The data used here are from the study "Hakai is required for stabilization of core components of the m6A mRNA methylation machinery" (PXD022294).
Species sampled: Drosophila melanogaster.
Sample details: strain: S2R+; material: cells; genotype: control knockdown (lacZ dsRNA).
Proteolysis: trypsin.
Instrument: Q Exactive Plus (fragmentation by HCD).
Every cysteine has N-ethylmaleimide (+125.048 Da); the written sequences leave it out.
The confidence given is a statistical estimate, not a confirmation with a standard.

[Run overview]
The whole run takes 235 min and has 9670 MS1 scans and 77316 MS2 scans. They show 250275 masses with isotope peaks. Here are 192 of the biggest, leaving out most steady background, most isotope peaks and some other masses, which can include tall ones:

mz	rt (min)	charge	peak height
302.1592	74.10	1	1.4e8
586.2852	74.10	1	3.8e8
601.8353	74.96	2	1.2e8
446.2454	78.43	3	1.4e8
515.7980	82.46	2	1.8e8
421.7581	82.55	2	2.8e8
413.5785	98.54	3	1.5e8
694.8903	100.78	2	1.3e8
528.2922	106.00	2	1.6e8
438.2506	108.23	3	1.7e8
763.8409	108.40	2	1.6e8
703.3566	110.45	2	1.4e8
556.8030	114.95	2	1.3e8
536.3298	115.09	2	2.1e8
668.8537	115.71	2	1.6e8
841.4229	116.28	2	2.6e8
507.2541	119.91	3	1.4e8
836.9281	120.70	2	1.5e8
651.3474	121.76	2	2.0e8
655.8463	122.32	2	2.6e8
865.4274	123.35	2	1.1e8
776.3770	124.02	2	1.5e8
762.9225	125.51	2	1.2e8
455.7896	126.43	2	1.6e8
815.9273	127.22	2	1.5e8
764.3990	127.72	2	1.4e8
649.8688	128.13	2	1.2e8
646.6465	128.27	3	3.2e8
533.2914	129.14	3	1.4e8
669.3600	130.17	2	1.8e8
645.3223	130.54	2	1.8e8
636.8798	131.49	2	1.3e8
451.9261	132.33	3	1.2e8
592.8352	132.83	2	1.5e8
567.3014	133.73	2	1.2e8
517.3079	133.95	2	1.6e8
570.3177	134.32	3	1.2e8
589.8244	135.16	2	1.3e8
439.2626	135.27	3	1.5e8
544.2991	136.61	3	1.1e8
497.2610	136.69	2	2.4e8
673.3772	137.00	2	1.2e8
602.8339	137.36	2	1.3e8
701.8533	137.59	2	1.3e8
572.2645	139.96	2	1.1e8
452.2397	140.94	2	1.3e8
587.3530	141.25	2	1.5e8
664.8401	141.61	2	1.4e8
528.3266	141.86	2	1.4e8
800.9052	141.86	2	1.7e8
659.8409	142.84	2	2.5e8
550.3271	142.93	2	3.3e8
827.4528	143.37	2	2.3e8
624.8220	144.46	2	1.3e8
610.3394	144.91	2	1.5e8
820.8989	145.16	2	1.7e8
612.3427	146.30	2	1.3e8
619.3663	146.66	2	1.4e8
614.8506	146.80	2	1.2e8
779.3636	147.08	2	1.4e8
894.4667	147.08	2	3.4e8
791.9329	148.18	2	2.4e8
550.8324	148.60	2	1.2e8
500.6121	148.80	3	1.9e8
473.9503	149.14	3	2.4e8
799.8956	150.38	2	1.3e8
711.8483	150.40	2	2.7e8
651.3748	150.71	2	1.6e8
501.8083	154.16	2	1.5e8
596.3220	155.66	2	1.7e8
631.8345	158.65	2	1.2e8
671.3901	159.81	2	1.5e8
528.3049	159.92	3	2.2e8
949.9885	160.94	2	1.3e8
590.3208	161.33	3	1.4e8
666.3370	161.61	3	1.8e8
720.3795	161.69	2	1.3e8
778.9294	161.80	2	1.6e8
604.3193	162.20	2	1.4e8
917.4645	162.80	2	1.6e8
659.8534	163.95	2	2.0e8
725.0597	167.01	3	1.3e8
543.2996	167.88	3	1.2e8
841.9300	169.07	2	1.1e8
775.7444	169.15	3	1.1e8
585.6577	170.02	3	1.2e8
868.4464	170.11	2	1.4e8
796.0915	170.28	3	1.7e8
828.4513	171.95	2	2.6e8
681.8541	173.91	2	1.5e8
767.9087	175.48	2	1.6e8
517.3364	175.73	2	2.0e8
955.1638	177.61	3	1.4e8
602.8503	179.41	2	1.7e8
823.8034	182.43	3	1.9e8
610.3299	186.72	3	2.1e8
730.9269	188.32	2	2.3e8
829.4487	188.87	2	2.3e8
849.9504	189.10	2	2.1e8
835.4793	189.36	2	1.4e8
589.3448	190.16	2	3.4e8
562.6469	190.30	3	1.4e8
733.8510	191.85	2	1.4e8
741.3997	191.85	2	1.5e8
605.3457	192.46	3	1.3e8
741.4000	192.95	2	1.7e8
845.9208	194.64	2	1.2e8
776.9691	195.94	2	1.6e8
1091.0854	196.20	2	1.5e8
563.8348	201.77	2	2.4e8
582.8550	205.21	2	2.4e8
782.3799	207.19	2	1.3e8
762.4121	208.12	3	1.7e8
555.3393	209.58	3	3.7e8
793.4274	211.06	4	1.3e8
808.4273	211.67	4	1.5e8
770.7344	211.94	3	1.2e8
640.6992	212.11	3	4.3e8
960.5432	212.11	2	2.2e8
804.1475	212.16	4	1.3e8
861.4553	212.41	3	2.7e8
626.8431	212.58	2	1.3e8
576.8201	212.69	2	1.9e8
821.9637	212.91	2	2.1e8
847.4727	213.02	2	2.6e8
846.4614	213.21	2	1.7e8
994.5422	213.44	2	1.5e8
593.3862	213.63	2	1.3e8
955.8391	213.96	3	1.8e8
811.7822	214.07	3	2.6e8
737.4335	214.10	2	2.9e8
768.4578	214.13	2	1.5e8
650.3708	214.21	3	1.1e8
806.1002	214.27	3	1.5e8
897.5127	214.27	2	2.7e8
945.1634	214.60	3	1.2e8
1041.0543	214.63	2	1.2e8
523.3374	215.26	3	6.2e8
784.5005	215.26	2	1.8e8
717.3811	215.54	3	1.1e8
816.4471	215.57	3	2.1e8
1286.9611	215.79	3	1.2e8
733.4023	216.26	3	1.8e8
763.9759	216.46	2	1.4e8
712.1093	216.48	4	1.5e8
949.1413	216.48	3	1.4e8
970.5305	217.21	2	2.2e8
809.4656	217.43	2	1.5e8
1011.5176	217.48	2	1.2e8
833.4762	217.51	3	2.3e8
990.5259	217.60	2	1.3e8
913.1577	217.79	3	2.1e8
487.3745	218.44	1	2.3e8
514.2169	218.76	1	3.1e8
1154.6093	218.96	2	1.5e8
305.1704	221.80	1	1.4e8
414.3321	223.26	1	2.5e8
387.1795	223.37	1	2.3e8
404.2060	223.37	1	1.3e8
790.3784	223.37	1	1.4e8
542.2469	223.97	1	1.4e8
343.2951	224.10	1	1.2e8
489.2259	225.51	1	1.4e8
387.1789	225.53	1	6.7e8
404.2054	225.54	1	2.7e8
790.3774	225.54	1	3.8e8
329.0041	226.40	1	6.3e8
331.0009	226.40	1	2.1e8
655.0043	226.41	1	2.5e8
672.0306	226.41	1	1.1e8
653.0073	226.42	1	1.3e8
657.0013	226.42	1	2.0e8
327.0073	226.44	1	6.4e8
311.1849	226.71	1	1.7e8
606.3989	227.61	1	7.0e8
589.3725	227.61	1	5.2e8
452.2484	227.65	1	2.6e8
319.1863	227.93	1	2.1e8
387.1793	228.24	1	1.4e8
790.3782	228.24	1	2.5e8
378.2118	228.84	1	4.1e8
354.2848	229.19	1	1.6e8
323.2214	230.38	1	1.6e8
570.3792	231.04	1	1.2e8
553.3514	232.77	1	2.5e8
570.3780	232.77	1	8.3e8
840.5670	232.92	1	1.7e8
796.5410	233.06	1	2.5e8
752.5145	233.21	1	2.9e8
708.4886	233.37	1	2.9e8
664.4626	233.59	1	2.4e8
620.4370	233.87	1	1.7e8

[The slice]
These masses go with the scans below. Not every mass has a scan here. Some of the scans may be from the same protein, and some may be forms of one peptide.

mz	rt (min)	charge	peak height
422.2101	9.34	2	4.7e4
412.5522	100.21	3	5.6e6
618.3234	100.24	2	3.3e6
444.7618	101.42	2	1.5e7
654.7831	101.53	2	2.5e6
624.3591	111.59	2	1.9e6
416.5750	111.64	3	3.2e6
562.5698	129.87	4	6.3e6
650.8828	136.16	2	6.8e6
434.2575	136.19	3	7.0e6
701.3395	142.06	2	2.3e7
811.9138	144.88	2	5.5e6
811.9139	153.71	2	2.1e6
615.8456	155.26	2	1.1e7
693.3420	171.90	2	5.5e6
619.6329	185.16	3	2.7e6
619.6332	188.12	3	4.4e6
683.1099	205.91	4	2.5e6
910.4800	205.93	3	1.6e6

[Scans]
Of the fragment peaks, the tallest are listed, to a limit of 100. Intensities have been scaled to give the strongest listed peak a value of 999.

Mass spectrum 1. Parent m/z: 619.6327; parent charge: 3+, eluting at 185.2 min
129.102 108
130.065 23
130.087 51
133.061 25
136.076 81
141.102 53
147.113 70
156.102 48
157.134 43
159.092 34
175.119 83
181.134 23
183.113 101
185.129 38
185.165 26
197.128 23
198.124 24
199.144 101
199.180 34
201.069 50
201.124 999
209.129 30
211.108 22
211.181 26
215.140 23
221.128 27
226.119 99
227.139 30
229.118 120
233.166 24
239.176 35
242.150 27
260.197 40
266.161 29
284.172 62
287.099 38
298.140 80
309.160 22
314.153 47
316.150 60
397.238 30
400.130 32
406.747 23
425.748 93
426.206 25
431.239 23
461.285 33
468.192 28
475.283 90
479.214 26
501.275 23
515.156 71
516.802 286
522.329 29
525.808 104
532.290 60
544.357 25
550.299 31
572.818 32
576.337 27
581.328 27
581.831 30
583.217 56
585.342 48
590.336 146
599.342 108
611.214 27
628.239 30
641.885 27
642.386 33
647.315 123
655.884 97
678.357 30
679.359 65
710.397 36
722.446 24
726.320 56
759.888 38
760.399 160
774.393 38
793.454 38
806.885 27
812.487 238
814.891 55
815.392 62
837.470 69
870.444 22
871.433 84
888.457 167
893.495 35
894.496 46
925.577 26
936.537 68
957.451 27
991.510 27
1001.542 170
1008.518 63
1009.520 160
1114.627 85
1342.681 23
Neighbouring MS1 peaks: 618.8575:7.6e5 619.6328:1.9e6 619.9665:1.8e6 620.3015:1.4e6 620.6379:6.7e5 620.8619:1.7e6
Assigned peaks: [(129.10, "y1-H2O"), (130.09, "y1-NH3"), (147.11, "y1"), (201.12, "a2"), (211.11, "b2-H2O"), (229.12, "b2"), (266.16, "y2-H2O"), (284.17, "y2"), (287.10, "int DGN"), (316.15, "a3"), (400.13, "int GNC"), (431.24, "y3"), (501.28, "y8^2"), (515.16, "int DGNC"), (532.29, "y4"), (647.32, "y5"), (760.40, "y6"), (814.89, "y13^2"), (815.39, "y13^2 iso1"), (870.44, "y7-H2O"), (871.43, "y14^2"), (888.46, "y7"), (1001.54, "y8"), (1114.63, "y9"), (1342.68, "y10")]
Interpretation: DIDGNCLLQIDTFHK
How sure: 0.99

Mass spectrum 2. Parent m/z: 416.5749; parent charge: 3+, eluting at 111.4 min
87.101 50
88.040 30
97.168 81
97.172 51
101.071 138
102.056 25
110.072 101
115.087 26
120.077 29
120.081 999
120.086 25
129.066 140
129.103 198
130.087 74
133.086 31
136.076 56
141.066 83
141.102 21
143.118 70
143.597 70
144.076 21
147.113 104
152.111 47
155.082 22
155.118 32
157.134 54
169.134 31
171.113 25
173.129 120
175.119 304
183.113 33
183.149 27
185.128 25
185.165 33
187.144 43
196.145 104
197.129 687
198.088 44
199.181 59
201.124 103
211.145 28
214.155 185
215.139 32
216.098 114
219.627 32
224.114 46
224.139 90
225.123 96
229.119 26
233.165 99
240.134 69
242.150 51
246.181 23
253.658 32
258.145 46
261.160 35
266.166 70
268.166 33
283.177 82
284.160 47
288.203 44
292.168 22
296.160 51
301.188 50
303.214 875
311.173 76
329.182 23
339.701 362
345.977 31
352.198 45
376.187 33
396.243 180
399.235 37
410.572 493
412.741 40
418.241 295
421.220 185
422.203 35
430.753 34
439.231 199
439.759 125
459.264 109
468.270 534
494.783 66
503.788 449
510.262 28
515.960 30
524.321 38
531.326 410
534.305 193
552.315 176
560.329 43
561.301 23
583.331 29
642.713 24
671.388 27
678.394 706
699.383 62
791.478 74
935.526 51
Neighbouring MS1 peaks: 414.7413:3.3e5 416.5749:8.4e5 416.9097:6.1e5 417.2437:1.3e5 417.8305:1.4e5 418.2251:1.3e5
Assigned peaks: [(88.04, "imm(D)"), (101.07, "a1"), (120.08, "imm(F)"), (129.07, "int AG"), (143.60, "y2-NH3^2"), (152.11, "y2^2"), (157.13, "int LA-CO"), (173.13, "int SI-CO"), (175.12, "y1"), (183.11, "int SI-H2O"), (185.13, "int LA"), (198.09, "int AGS-H2O"), (201.12, "int SI"), (214.16, "a2"), (216.10, "int AGS"), (224.14, "b2-H2O"), (225.12, "b2-NH3"), (229.12, "int LD"), (233.17, "int IF-CO"), (240.13, "int GSI-H2O"), (242.15, "b2"), (258.15, "int GSI"), (261.16, "int IF"), (266.17, "y4^2"), (296.16, "b3-NH3"), (303.21, "y2"), (329.18, "int LAGS"), (339.70, "y5^2"), (352.20, "b4-H2O"), (376.19, "int FLD"), (396.24, "y6^2"), (410.57, "precursor-H2O^3"), (418.24, "y3"), (430.75, "y7-H2O^2"), (439.23, "b5-H2O"), (439.76, "y7^2"), (459.26, "y8-H2O^2"), (468.27, "y8^2"), (494.78, "y9-H2O^2"), (503.79, "y9^2"), (531.33, "y4"), (552.32, "b6-H2O"), (560.33, "y10^2"), (678.39, "y5"), (699.38, "b7-H2O"), (791.48, "y6"), (935.53, "y8")]
Interpretation: QLAGSIFLDKR
How sure: 0.99

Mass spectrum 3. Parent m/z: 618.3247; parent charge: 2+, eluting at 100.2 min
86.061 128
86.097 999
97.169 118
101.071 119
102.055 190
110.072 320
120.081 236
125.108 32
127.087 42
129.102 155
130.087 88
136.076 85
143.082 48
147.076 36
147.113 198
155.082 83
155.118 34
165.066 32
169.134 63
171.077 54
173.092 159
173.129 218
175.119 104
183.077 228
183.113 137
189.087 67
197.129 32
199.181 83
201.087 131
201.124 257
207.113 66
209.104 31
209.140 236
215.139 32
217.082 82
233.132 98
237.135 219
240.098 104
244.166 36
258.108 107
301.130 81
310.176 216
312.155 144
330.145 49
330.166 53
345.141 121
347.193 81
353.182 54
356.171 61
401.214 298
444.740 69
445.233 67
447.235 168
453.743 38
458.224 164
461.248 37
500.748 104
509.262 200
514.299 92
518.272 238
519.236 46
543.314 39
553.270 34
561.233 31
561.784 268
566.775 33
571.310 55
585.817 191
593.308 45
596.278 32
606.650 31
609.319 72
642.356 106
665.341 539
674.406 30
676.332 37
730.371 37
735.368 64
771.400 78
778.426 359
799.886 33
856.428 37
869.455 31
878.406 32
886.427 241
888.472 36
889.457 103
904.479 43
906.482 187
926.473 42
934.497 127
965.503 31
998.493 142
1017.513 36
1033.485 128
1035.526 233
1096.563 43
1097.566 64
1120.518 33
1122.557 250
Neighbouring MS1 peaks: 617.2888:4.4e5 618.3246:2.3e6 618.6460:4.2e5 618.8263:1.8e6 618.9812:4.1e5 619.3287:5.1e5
Assigned peaks: [(86.10, "imm(L/I)"), (101.07, "imm(Q)"), (102.06, "imm(E)"), (110.07, "imm(H)"), (120.08, "imm(F)"), (129.10, "y1-H2O"), (130.09, "y1-NH3"), (136.08, "imm(Y)"), (147.11, "y1"), (173.13, "a2"), (183.11, "b2-H2O"), (189.09, "int SE-CO"), (201.12, "b2"), (209.10, "int AH"), (217.08, "int SE"), (240.10, "int EQ-H2O"), (258.11, "int EQ"), (301.13, "int HY"), (310.18, "y2"), (312.16, "b3-H2O"), (330.17, "b3"), (345.14, "int SEQ"), (356.17, "int FAH"), (445.23, "y7-NH3^2"), (447.24, "y3"), (453.74, "y7^2"), (458.22, "b4"), (509.26, "y8-H2O^2"), (518.27, "y4"), (519.24, "int FAHY"), (543.31, "a5"), (553.27, "y9-NH3^2"), (561.78, "y9^2"), (571.31, "b5"), (609.32, "precursor-H2O^2"), (665.34, "y5"), (771.40, "b7-H2O"), (778.43, "y6"), (889.46, "y7-NH3"), (906.48, "y7"), (926.47, "b8"), (1017.51, "y8-H2O"), (1035.53, "y8"), (1122.56, "y9")]
Interpretation: LSEQIFAHYK
How sure: 0.99

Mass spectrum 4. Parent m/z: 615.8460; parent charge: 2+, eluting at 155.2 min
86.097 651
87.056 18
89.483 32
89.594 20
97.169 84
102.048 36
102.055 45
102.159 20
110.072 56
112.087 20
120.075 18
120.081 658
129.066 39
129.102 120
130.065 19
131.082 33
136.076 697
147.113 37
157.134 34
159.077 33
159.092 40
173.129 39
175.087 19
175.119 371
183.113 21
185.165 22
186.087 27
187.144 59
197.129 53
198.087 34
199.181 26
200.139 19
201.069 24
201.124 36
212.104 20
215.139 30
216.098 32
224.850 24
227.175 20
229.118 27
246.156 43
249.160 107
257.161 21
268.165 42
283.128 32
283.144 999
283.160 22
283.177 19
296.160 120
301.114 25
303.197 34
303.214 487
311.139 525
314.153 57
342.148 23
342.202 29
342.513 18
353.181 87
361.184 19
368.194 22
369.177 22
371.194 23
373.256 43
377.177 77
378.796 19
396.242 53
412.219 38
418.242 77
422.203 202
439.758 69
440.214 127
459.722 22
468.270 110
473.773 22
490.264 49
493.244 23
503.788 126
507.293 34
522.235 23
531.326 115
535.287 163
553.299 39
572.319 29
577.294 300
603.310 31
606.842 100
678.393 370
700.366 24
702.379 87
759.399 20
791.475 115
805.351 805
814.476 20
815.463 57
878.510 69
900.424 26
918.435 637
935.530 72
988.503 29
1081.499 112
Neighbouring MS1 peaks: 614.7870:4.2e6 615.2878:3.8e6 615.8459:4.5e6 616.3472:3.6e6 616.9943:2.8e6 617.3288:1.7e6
Relative to scan 2, the neutral mass is about 17.03 Da lighter. The peaks in common include scan 2's y4, y5, y6, y6^2, y7^2, y8, y8^2 and y9^2.
Assigned peaks: [(86.10, "imm(L/I)"), (112.09, "imm(R-NH3)"), (120.08, "imm(F)"), (129.07, "int AG"), (173.13, "int SI-CO"), (175.12, "y1"), (183.11, "int SI-H2O"), (197.13, "a2"), (198.09, "int AGS-H2O"), (201.12, "int SI"), (216.10, "int AGS"), (229.12, "int LD"), (268.17, "a3"), (296.16, "b3"), (303.21, "y2"), (353.18, "b4"), (396.24, "y6^2"), (412.22, "a5"), (418.24, "y3"), (422.20, "b5-H2O"), (439.76, "y7^2"), (440.21, "b5"), (468.27, "y8^2"), (503.79, "y9^2"), (531.33, "y4"), (535.29, "b6-H2O"), (553.30, "b6"), (606.84, "precursor-H2O^2"), (678.39, "y5"), (700.37, "b7"), (791.48, "y6"), (878.51, "y7"), (935.53, "y8")]
Interpretation: (-17.03)-QLAGSIFLDKR
How sure: 0.99
Probable co-eluting peptide: FYICSLSDR (2+, m/z 614.79): b2 311.14, y3 377.18, y4 490.26, y5 577.29, y6 805.35, y7 918.44, y8 1081.50

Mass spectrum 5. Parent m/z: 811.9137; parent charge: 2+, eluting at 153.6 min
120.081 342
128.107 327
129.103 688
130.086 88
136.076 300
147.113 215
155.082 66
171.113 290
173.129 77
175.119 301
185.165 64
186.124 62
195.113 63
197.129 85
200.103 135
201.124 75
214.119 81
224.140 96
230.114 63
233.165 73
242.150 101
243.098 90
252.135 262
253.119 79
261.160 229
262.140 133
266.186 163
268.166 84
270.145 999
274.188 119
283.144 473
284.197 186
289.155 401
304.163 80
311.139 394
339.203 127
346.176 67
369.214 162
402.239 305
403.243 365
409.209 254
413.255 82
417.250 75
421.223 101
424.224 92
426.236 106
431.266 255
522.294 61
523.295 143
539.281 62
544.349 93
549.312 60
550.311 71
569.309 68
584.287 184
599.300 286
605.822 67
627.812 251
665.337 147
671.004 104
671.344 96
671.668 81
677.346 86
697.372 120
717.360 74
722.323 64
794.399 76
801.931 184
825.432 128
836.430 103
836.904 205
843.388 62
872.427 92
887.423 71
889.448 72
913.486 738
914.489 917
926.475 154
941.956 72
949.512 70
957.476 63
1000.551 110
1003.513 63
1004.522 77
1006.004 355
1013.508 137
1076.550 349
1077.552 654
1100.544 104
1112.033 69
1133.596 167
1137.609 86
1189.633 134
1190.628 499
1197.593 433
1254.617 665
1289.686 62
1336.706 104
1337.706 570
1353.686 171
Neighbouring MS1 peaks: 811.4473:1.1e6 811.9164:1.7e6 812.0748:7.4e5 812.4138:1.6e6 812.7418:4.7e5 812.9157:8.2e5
Assigned peaks: [(128.11, "a1"), (136.08, "imm(Y)"), (175.12, "y1"), (242.15, "a2"), (252.14, "b2-H2O"), (253.12, "b2-NH3"), (270.15, "b2"), (274.19, "y2"), (369.21, "b3"), (409.21, "b4-NH3"), (421.22, "y3"), (426.24, "b4"), (584.29, "y4"), (599.30, "y10^2"), (627.81, "y11^2"), (677.35, "y12^2"), (697.37, "y5"), (825.43, "y6"), (949.51, "y8-CH4SO"), (1013.51, "y8"), (1100.54, "y9"), (1133.60, "y10-CH4SO"), (1197.59, "y10"), (1254.62, "y11"), (1289.69, "y12-CH4SO"), (1353.69, "y12")]
Interpretation: (+42.01)-LNVGPSSTQLYM(+15.99)VR
How sure: 0.60
Could also be: other (0.40)

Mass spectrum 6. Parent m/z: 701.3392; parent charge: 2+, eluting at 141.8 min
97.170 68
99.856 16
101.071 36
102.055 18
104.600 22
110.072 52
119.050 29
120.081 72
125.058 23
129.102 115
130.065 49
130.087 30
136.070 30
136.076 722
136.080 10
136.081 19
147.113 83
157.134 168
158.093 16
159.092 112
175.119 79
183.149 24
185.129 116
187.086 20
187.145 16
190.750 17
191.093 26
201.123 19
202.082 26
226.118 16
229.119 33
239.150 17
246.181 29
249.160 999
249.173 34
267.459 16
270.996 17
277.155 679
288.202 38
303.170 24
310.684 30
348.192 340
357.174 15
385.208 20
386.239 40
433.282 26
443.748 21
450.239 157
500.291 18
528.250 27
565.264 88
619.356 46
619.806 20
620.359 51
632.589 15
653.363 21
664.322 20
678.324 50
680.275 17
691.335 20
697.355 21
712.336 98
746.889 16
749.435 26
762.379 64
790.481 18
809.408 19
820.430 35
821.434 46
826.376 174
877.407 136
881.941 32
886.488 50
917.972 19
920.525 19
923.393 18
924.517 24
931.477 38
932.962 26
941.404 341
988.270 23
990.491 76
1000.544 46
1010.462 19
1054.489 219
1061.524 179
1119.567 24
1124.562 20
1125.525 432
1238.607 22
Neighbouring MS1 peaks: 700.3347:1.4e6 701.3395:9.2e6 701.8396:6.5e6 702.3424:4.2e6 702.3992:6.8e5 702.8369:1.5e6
Assigned peaks: [(120.08, "imm(F)"), (129.10, "y1-H2O"), (130.09, "y1-NH3"), (136.08, "imm(Y)"), (147.11, "y1"), (157.13, "int LA-CO"), (185.13, "int LA"), (201.12, "int LD-CO"), (229.12, "int LD"), (246.18, "y2"), (249.16, "a2"), (277.16, "b2"), (348.19, "b3"), (386.24, "y4-CH4SO"), (450.24, "y4"), (565.26, "y5"), (619.81, "y11^2"), (712.34, "y6"), (762.38, "y7-CH4SO"), (826.38, "y7"), (877.41, "y8-CH4SO"), (923.39, "y8-H2O"), (941.40, "y8"), (990.49, "y9-CH4SO"), (1054.49, "y9"), (1061.52, "y10-CH4SO"), (1125.53, "y10"), (1238.61, "y11")]
Interpretation: YLALDNFDGM(+15.99)VK
How sure: 0.99

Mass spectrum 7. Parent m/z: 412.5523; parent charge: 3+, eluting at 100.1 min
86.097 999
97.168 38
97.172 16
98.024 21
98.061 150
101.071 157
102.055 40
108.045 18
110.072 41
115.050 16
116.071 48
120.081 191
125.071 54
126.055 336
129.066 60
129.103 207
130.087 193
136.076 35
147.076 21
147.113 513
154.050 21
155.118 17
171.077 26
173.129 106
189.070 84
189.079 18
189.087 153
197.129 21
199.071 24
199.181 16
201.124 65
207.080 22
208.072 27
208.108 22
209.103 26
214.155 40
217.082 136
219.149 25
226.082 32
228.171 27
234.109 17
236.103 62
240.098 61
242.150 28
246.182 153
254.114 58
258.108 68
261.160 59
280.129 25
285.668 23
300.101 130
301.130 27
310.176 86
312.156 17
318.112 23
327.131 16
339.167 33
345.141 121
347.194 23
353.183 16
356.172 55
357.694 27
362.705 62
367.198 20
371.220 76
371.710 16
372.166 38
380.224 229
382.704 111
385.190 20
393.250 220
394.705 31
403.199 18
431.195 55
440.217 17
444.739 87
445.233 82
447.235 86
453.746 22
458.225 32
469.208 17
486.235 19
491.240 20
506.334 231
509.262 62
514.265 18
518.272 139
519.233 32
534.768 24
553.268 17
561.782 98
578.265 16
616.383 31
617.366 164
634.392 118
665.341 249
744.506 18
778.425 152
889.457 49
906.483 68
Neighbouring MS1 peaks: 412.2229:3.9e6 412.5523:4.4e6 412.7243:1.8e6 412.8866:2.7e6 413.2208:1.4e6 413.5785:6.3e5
The same neutral mass as scan 3, in a different charge state and at about the same time. The peaks in common include that scan's y2, y3, y4, y5, y6, y7, y7^2 and y9^2.
Assigned peaks: [(86.10, "imm(L/I)"), (101.07, "imm(Q)"), (102.06, "imm(E)"), (110.07, "imm(H)"), (120.08, "imm(F)"), (129.10, "y1-H2O"), (130.09, "y1-NH3"), (136.08, "imm(Y)"), (147.08, "y2-NH3^2"), (147.11, "y1"), (173.13, "a2"), (189.09, "int SE-CO"), (199.07, "int SE-H2O"), (201.12, "b2"), (209.10, "int AH"), (214.16, "int QI-CO"), (217.08, "int SE"), (240.10, "int EQ-H2O"), (242.15, "int QI"), (258.11, "int EQ"), (261.16, "int IF"), (301.13, "int HY"), (310.18, "y2"), (312.16, "b3-H2O"), (327.13, "int SEQ-H2O"), (345.14, "int SEQ"), (356.17, "int FAH"), (372.17, "int AHY"), (440.22, "b4-H2O"), (445.23, "y7-NH3^2"), (447.24, "y3"), (453.75, "y7^2"), (458.23, "b4"), (509.26, "y8-H2O^2"), (518.27, "y4"), (519.23, "int FAHY"), (553.27, "y9-NH3^2"), (561.78, "y9^2"), (665.34, "y5"), (778.43, "y6"), (889.46, "y7-NH3"), (906.48, "y7")]
Interpretation: LSEQIFAHYK
How sure: 0.99

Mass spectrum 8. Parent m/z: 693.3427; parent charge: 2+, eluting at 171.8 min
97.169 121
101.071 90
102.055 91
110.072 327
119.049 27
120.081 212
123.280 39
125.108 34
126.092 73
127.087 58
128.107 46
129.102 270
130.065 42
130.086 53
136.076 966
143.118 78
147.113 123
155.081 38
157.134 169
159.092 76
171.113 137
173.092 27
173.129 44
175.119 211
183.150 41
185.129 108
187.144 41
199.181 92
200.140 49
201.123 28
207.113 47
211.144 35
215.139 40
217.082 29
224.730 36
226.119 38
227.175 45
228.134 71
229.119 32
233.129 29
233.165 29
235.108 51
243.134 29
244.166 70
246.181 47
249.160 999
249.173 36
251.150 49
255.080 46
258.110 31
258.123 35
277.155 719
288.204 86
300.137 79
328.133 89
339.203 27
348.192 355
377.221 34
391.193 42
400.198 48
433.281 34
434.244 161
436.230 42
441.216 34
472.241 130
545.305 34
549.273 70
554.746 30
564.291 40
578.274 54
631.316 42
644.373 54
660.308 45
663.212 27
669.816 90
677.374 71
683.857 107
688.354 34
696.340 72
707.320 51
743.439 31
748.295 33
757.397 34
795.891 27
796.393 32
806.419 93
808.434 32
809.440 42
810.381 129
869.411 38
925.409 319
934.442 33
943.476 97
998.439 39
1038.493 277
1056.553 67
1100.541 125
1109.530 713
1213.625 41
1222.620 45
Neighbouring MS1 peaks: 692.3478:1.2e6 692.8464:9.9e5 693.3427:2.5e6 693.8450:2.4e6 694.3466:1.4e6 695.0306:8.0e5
Compared with scan 6, this peptide measures about 15.99 Da lighter. Recurring here: scan 6's b2, b3, y1 and y2. Shifted by that mass: that scan's y4 to 434.24, y5 to 549.27, y6 to 696.34, y7 to 810.38, y8 to 925.41.
Assigned peaks: [(120.08, "imm(F)"), (129.10, "y1-H2O"), (130.09, "y1-NH3"), (136.08, "imm(Y)"), (147.11, "y1"), (157.13, "int LA-CO"), (185.13, "int LA"), (201.12, "int LD-CO"), (229.12, "int LD"), (246.18, "y2"), (249.16, "a2"), (277.16, "b2"), (348.19, "b3"), (377.22, "y3"), (434.24, "y4"), (549.27, "y5"), (696.34, "y6"), (810.38, "y7"), (925.41, "y8"), (1038.49, "y9"), (1109.53, "y10"), (1222.62, "y11")]
Interpretation: YLALDNFDGMVK
How sure: 0.99

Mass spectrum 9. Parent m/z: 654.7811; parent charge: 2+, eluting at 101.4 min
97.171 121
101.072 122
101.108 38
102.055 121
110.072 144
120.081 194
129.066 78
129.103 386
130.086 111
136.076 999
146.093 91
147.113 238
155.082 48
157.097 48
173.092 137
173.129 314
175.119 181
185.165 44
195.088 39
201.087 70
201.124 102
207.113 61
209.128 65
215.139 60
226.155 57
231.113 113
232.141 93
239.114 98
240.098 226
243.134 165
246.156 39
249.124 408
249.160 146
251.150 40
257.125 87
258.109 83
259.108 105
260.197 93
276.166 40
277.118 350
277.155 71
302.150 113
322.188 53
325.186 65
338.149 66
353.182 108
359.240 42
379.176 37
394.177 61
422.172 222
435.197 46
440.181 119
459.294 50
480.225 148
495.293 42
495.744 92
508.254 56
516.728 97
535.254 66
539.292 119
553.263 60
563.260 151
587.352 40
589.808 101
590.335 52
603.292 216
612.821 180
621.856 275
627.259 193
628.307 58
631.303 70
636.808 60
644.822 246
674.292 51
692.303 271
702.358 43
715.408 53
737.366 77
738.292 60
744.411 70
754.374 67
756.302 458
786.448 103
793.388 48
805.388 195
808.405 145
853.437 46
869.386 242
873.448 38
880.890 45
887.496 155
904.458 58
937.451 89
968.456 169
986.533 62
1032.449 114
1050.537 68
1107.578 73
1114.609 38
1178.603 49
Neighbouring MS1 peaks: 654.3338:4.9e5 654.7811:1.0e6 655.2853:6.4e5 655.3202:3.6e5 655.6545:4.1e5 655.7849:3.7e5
Assigned peaks: [(102.06, "a1"), (120.08, "imm(F)"), (136.08, "imm(Y)"), (175.12, "y1"), (232.14, "y2"), (249.12, "a2"), (259.11, "b2-H2O"), (277.12, "b2"), (379.18, "y3"), (422.17, "b3-H2O"), (435.20, "y7^2"), (440.18, "b3"), (480.23, "y4"), (516.73, "y8^2"), (535.25, "b4-H2O"), (553.26, "b4"), (563.26, "y5-CH4SO"), (627.26, "y5"), (692.30, "y6-CH4SO"), (738.29, "y6-H2O"), (756.30, "y6"), (805.39, "y7-CH4SO"), (869.39, "y7"), (968.46, "y8-CH4SO"), (1032.45, "y8")]
Interpretation: EFYLEM(+15.99)TM(+15.99)GR
How sure: 0.99

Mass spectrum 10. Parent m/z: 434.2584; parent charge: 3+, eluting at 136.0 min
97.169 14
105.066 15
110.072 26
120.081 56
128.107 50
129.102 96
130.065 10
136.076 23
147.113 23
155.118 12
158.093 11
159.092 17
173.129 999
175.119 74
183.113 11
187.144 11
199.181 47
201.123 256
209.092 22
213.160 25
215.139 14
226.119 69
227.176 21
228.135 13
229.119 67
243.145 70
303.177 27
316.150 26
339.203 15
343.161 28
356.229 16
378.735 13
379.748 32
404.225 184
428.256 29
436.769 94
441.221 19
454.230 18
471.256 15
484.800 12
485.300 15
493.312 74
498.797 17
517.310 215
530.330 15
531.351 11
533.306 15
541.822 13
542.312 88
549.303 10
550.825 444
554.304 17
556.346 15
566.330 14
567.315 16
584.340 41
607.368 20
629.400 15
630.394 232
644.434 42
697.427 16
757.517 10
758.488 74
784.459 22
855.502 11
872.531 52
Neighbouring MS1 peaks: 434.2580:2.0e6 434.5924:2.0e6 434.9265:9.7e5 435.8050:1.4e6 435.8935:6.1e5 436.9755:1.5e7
Assigned peaks: [(158.09, "y1-NH3"), (173.13, "a2"), (175.12, "y1"), (183.11, "b2-H2O"), (187.14, "int IT-CO"), (199.18, "int LI-CO"), (201.12, "b2"), (215.14, "int IT"), (227.18, "int LI"), (228.14, "int LN"), (229.12, "int ID"), (243.15, "int NK"), (303.18, "y2"), (316.15, "b3"), (343.16, "int DLN"), (356.23, "int LNK"), (379.75, "y6^2"), (404.23, "y3"), (428.26, "precursor-H2O^3"), (436.77, "y7^2"), (471.26, "int DLNK"), (484.80, "y8-NH3^2"), (493.31, "y8^2"), (517.31, "y4"), (541.82, "y9-H2O^2"), (542.31, "y9-NH3^2"), (550.83, "y9^2"), (607.37, "y10^2"), (630.39, "y5"), (758.49, "y6"), (784.46, "b7"), (855.50, "y7-NH3"), (872.53, "y7")]
Interpretation: SIDLNKLITQR
How sure: 0.99

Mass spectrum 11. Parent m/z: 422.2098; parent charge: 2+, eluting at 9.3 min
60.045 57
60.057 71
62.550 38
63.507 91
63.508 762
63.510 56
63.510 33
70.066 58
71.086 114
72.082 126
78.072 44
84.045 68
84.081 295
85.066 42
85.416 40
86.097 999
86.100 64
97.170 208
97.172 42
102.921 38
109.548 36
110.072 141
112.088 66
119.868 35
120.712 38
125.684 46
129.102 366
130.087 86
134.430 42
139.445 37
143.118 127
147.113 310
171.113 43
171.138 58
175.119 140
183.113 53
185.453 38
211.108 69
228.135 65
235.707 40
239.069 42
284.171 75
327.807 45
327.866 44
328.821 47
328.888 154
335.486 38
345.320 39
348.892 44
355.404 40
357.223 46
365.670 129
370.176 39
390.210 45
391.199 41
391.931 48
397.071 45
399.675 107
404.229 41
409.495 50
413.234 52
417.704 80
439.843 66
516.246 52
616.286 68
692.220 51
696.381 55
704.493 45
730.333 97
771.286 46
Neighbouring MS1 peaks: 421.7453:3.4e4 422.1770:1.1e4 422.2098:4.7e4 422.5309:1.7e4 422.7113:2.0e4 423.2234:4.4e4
Assigned peaks: [(84.08, "imm(K-NH3)"), (86.10, "imm(L/I)"), (110.07, "imm(H)"), (129.10, "y1-H2O"), (130.09, "y1-NH3"), (147.11, "y1"), (211.11, "b2-NH3"), (228.14, "b2"), (284.17, "y2"), (365.67, "y6^2"), (390.21, "precursor-CH4SO^2"), (616.29, "y5"), (730.33, "y6")]
Interpretation: INANM(+15.99)HK
How sure: 0.95

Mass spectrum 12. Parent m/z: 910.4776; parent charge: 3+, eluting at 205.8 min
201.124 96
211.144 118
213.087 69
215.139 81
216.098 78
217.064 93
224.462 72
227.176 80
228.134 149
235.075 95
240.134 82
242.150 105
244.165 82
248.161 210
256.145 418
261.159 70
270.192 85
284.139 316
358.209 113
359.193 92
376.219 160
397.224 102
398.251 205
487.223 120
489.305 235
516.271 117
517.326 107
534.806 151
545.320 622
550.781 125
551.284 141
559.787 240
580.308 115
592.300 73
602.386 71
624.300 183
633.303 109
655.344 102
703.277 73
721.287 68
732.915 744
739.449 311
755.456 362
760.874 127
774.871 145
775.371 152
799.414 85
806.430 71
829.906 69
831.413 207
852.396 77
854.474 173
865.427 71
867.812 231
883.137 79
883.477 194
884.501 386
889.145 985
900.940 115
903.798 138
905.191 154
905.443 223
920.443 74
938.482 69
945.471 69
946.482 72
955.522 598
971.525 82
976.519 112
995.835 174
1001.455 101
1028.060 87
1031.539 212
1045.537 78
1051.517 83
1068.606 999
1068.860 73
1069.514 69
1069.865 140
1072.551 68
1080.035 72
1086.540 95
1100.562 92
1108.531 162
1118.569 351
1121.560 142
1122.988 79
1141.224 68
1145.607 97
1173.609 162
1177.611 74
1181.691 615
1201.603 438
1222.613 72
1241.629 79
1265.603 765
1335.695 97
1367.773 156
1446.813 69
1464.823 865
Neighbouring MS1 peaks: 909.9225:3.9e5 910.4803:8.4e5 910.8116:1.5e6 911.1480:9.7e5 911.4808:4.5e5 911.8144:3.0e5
Assigned peaks: [(211.14, "int PI"), (215.14, "int LT"), (217.06, "int M(+15.99)S-H2O"), (227.18, "int IL"), (235.08, "int M(+15.99)S"), (242.15, "int IQ"), (248.16, "y2"), (256.15, "int PW-CO"), (270.19, "b2"), (284.14, "int PW"), (358.21, "y3-H2O"), (359.19, "y3-NH3"), (376.22, "y3"), (397.22, "int PWI"), (398.25, "b3"), (487.22, "int PIEM(+15.99)"), (489.31, "y4"), (516.27, "b8^2"), (517.33, "a4"), (534.81, "y9^2"), (545.32, "b4"), (550.78, "b9-H2O^2"), (551.28, "b9-H2O^2 iso1"), (559.79, "b9^2"), (602.39, "y5"), (624.30, "b10-H2O^2"), (633.30, "b10^2"), (721.29, "int PIEM(+15.99)SM(+15.99)"), (732.92, "y12^2"), (739.45, "y6"), (755.46, "b6"), (774.87, "b12^2"), (775.37, "b12^2 iso1"), (806.43, "y13^2"), (831.41, "b13^2"), (854.47, "y7"), (884.50, "b7"), (889.15, "precursor-CH4SO^3"), (938.48, "b15^2"), (955.52, "y8"), (1031.54, "b8"), (1068.61, "y9"), (1100.56, "b9-H2O"), (1118.57, "b9"), (1177.61, "b19^2"), (1181.69, "y10"), (1201.60, "b10-CH4SO"), (1241.63, "b20^2"), (1265.60, "b10"), (1367.77, "y11"), (1446.81, "y12-H2O"), (1464.82, "y12")]
Interpretation: RIQFPIEM(+15.99)SM(+15.99)PWILTDHILQTK
How sure: 0.99

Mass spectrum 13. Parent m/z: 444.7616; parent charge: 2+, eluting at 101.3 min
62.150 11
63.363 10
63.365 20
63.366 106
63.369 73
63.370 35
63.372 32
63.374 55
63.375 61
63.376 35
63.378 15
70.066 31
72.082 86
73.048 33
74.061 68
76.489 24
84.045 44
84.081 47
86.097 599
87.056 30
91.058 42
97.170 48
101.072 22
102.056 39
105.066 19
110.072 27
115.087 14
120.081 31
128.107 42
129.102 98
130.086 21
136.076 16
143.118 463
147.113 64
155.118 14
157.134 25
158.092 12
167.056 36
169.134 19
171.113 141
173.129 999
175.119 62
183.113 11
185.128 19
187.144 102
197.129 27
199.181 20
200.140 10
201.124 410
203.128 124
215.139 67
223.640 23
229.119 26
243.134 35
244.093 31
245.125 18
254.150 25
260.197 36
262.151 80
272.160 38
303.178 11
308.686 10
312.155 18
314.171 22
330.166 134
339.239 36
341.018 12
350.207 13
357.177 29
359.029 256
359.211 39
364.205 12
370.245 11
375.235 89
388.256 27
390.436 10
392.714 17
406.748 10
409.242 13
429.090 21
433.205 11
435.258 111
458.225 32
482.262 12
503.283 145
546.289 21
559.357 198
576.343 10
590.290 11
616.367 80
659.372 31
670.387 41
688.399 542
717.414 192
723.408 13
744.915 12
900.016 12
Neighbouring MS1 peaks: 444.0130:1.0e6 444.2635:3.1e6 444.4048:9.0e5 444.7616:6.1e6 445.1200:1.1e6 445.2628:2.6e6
Assigned peaks: [(84.05, "imm(E-H2O)"), (86.10, "imm(L/I)"), (102.06, "imm(E)"), (157.13, "int LA-CO"), (158.09, "y1-NH3"), (173.13, "a2"), (175.12, "y1"), (183.11, "b2-H2O"), (185.13, "int LA"), (201.12, "b2"), (215.14, "int IE-CO"), (223.64, "y4^2"), (243.13, "int IE"), (245.13, "y2-NH3"), (254.15, "int AIS-H2O"), (262.15, "y2"), (272.16, "int AIS"), (312.16, "b3-H2O"), (314.17, "int ELA"), (330.17, "b3"), (375.24, "y3"), (559.36, "y5"), (670.39, "y6-H2O"), (688.40, "y6")]
Interpretation: SIELAISR
How sure: 0.95

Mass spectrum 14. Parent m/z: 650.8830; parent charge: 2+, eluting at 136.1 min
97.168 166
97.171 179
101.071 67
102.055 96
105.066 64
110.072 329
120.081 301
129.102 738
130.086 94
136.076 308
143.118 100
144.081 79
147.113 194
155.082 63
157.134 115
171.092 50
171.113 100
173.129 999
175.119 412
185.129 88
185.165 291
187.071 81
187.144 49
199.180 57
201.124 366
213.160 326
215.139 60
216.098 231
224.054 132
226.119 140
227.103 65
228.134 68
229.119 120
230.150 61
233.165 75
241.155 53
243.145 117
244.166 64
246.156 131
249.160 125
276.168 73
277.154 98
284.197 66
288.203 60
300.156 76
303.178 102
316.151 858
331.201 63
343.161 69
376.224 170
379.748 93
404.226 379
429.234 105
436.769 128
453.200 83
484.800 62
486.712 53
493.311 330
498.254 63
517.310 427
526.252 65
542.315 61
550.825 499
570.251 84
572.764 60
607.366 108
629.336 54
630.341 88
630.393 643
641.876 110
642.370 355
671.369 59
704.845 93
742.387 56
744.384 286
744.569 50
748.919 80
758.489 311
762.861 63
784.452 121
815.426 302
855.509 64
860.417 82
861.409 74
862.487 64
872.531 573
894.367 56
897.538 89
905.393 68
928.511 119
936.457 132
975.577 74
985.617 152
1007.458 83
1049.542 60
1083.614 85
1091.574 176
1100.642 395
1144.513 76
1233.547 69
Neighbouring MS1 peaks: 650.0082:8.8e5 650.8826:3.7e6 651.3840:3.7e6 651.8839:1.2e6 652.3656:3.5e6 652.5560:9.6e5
Same neutral mass as scan 10, at another charge and at about the same time. The peaks in common include that scan's y5, y6, y6^2, y7, y7^2, y8^2, y9^2 and y10^2.
Assigned peaks: [(101.07, "imm(Q)"), (173.13, "a2"), (175.12, "y1"), (187.14, "int IT-CO"), (201.12, "b2"), (215.14, "int IT"), (228.13, "int LN"), (229.12, "int ID"), (243.15, "int NK"), (303.18, "y2"), (316.15, "b3"), (343.16, "int DLN"), (379.75, "y6^2"), (404.23, "y3"), (429.23, "b4"), (436.77, "y7^2"), (484.80, "y8-NH3^2"), (493.31, "y8^2"), (517.31, "y4"), (526.25, "b5-NH3"), (542.32, "y9-NH3^2"), (550.83, "y9^2"), (607.37, "y10^2"), (630.39, "y5"), (641.88, "precursor-H2O^2"), (642.37, "precursor-NH3^2"), (671.37, "b6"), (758.49, "y6"), (784.45, "b7"), (855.51, "y7-NH3"), (872.53, "y7"), (897.54, "b8"), (985.62, "y8"), (1083.61, "y9-NH3"), (1100.64, "y9")]
Interpretation: SIDLNKLITQR
How sure: 0.99

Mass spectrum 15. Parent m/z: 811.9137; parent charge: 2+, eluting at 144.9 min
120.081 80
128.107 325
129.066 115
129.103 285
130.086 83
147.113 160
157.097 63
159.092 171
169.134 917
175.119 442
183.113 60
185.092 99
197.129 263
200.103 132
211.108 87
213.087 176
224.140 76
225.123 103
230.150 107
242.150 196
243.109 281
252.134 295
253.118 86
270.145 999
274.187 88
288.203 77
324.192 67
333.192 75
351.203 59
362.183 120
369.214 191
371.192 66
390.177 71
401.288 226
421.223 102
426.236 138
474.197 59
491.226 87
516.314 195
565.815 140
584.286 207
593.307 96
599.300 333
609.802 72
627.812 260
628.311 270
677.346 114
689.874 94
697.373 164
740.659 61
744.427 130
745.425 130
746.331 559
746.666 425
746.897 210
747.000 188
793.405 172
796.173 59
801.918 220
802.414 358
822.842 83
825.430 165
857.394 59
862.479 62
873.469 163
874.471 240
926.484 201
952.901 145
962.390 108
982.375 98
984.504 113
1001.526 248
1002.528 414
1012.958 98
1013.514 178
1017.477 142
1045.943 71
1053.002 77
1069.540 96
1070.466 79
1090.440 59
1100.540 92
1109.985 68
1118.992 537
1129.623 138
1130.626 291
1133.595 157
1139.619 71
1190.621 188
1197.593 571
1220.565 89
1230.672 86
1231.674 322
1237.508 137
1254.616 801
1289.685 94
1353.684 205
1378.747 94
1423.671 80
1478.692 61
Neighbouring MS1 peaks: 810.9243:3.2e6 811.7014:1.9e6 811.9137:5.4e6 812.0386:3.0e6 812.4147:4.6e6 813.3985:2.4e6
Assigned peaks: [(128.11, "a1"), (175.12, "y1"), (242.15, "a2"), (252.13, "b2-H2O"), (253.12, "b2-NH3"), (270.15, "b2"), (274.19, "y2"), (351.20, "b3-H2O"), (369.21, "b3"), (421.22, "y3"), (426.24, "b4"), (584.29, "y4"), (599.30, "y10^2"), (627.81, "y11^2"), (628.31, "y11^2 iso1"), (677.35, "y12^2"), (697.37, "y5"), (825.43, "y6"), (862.48, "y7-CH4SO"), (926.48, "y7"), (1013.51, "y8"), (1100.54, "y9"), (1133.60, "y10-CH4SO"), (1190.62, "y11-CH4SO"), (1197.59, "y10"), (1254.62, "y11"), (1289.69, "y12-CH4SO"), (1353.68, "y12")]
Interpretation: (+42.01)-LNVGPSSTQLYM(+15.99)VR
How sure: 0.55
Could also be: other (0.45)

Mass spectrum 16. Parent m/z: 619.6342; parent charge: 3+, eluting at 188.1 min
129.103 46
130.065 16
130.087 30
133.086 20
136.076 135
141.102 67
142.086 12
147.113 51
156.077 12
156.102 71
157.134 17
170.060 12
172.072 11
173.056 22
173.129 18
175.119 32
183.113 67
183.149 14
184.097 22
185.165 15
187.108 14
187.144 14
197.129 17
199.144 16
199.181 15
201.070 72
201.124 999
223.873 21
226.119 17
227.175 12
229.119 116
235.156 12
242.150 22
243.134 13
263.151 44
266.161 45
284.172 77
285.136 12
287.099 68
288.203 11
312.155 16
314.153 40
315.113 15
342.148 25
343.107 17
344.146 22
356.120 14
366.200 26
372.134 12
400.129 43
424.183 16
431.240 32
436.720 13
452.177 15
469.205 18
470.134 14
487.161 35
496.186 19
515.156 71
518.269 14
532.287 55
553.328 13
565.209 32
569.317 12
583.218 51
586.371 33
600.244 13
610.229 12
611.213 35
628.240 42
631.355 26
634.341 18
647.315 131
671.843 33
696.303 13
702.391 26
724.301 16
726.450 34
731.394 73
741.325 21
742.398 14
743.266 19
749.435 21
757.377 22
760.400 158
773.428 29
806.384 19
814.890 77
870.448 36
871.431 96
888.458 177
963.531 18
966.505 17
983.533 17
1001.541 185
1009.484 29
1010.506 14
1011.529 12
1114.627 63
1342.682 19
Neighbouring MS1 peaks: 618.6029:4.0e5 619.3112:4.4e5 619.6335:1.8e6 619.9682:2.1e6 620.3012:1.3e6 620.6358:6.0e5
Same precursor as scan 1, but 3 min later. Recurring here: scan 1's y5, y6, y7, y8, y9, y10, y13^2 and y14^2.
Assigned peaks: [(129.10, "y1-H2O"), (130.09, "y1-NH3"), (147.11, "y1"), (172.07, "int GN"), (173.06, "int DG"), (199.18, "int LL-CO"), (201.12, "a2"), (227.18, "int LL"), (229.12, "b2"), (242.15, "int LQ"), (266.16, "y2-H2O"), (284.17, "y2"), (285.14, "int FH"), (287.10, "int DGN"), (314.15, "int CL-CO"), (315.11, "int NC-CO"), (342.15, "int CL"), (343.11, "int NC"), (344.15, "b3"), (400.13, "int GNC"), (431.24, "y3"), (515.16, "int DGNC"), (532.29, "y4"), (647.32, "y5"), (671.84, "y10^2"), (743.27, "b6"), (757.38, "y12^2"), (760.40, "y6"), (806.38, "y13-NH3^2"), (814.89, "y13^2"), (870.45, "y7-H2O"), (871.43, "y14^2"), (888.46, "y7"), (983.53, "y8-H2O"), (1001.54, "y8"), (1114.63, "y9"), (1342.68, "y10")]
Interpretation: DIDGNCLLQIDTFHK
How sure: 0.99
Probable co-eluting peptide: EVSEKVAQVLAALQAGSR (3+, m/z 619.35): y1 175.12, y5 518.27, y6 631.36, y7 702.39, y8 773.43

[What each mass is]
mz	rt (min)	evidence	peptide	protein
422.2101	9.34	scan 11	INANM(+15.99)HK	Cyfip
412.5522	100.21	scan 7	LSEQIFAHYK	Cyfip
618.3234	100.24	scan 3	LSEQIFAHYK	Cyfip
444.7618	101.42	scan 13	SIELAISR	Cyfip
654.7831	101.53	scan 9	EFYLEM(+15.99)TM(+15.99)GR	Cyfip
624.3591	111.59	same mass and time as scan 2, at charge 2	QLAGSIFLDKR	Cyfip
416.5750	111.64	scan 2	QLAGSIFLDKR	Cyfip
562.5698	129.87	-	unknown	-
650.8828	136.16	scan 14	SIDLNKLITQR	Cyfip
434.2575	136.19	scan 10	SIDLNKLITQR	Cyfip
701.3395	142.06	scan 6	YLALDNFDGM(+15.99)VK	Cyfip
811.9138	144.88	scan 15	(+42.01)-LNVGPSSTQLYM(+15.99)VR (uncertain)	Cyfip, if the peptide is right
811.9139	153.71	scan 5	(+42.01)-LNVGPSSTQLYM(+15.99)VR (uncertain)	Cyfip, if the peptide is right
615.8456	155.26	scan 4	(-17.03)-QLAGSIFLDKR	Cyfip
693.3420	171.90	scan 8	YLALDNFDGMVK	Cyfip
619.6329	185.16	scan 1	DIDGNCLLQIDTFHK	Cyfip
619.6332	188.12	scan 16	DIDGNCLLQIDTFHK	Cyfip
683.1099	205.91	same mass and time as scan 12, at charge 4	RIQFPIEM(+15.99)SM(+15.99)PWILTDHILQTK	Cyfip
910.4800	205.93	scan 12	RIQFPIEM(+15.99)SM(+15.99)PWILTDHILQTK	Cyfip

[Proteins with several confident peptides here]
- Scans 1, 2, 3, 4, 6, 7, 8, 9, 10, 11, 12, 13, 14 and 16: 9 peptides of Cytoplasmic FMR1-interacting protein (Cyfip, Q9VF87). These scans cover residues 578-592, 620-629, 653-674, 724-744, 780-805 and 834-845 of its 1291 residues. Scans 5 and 15 may belong here too.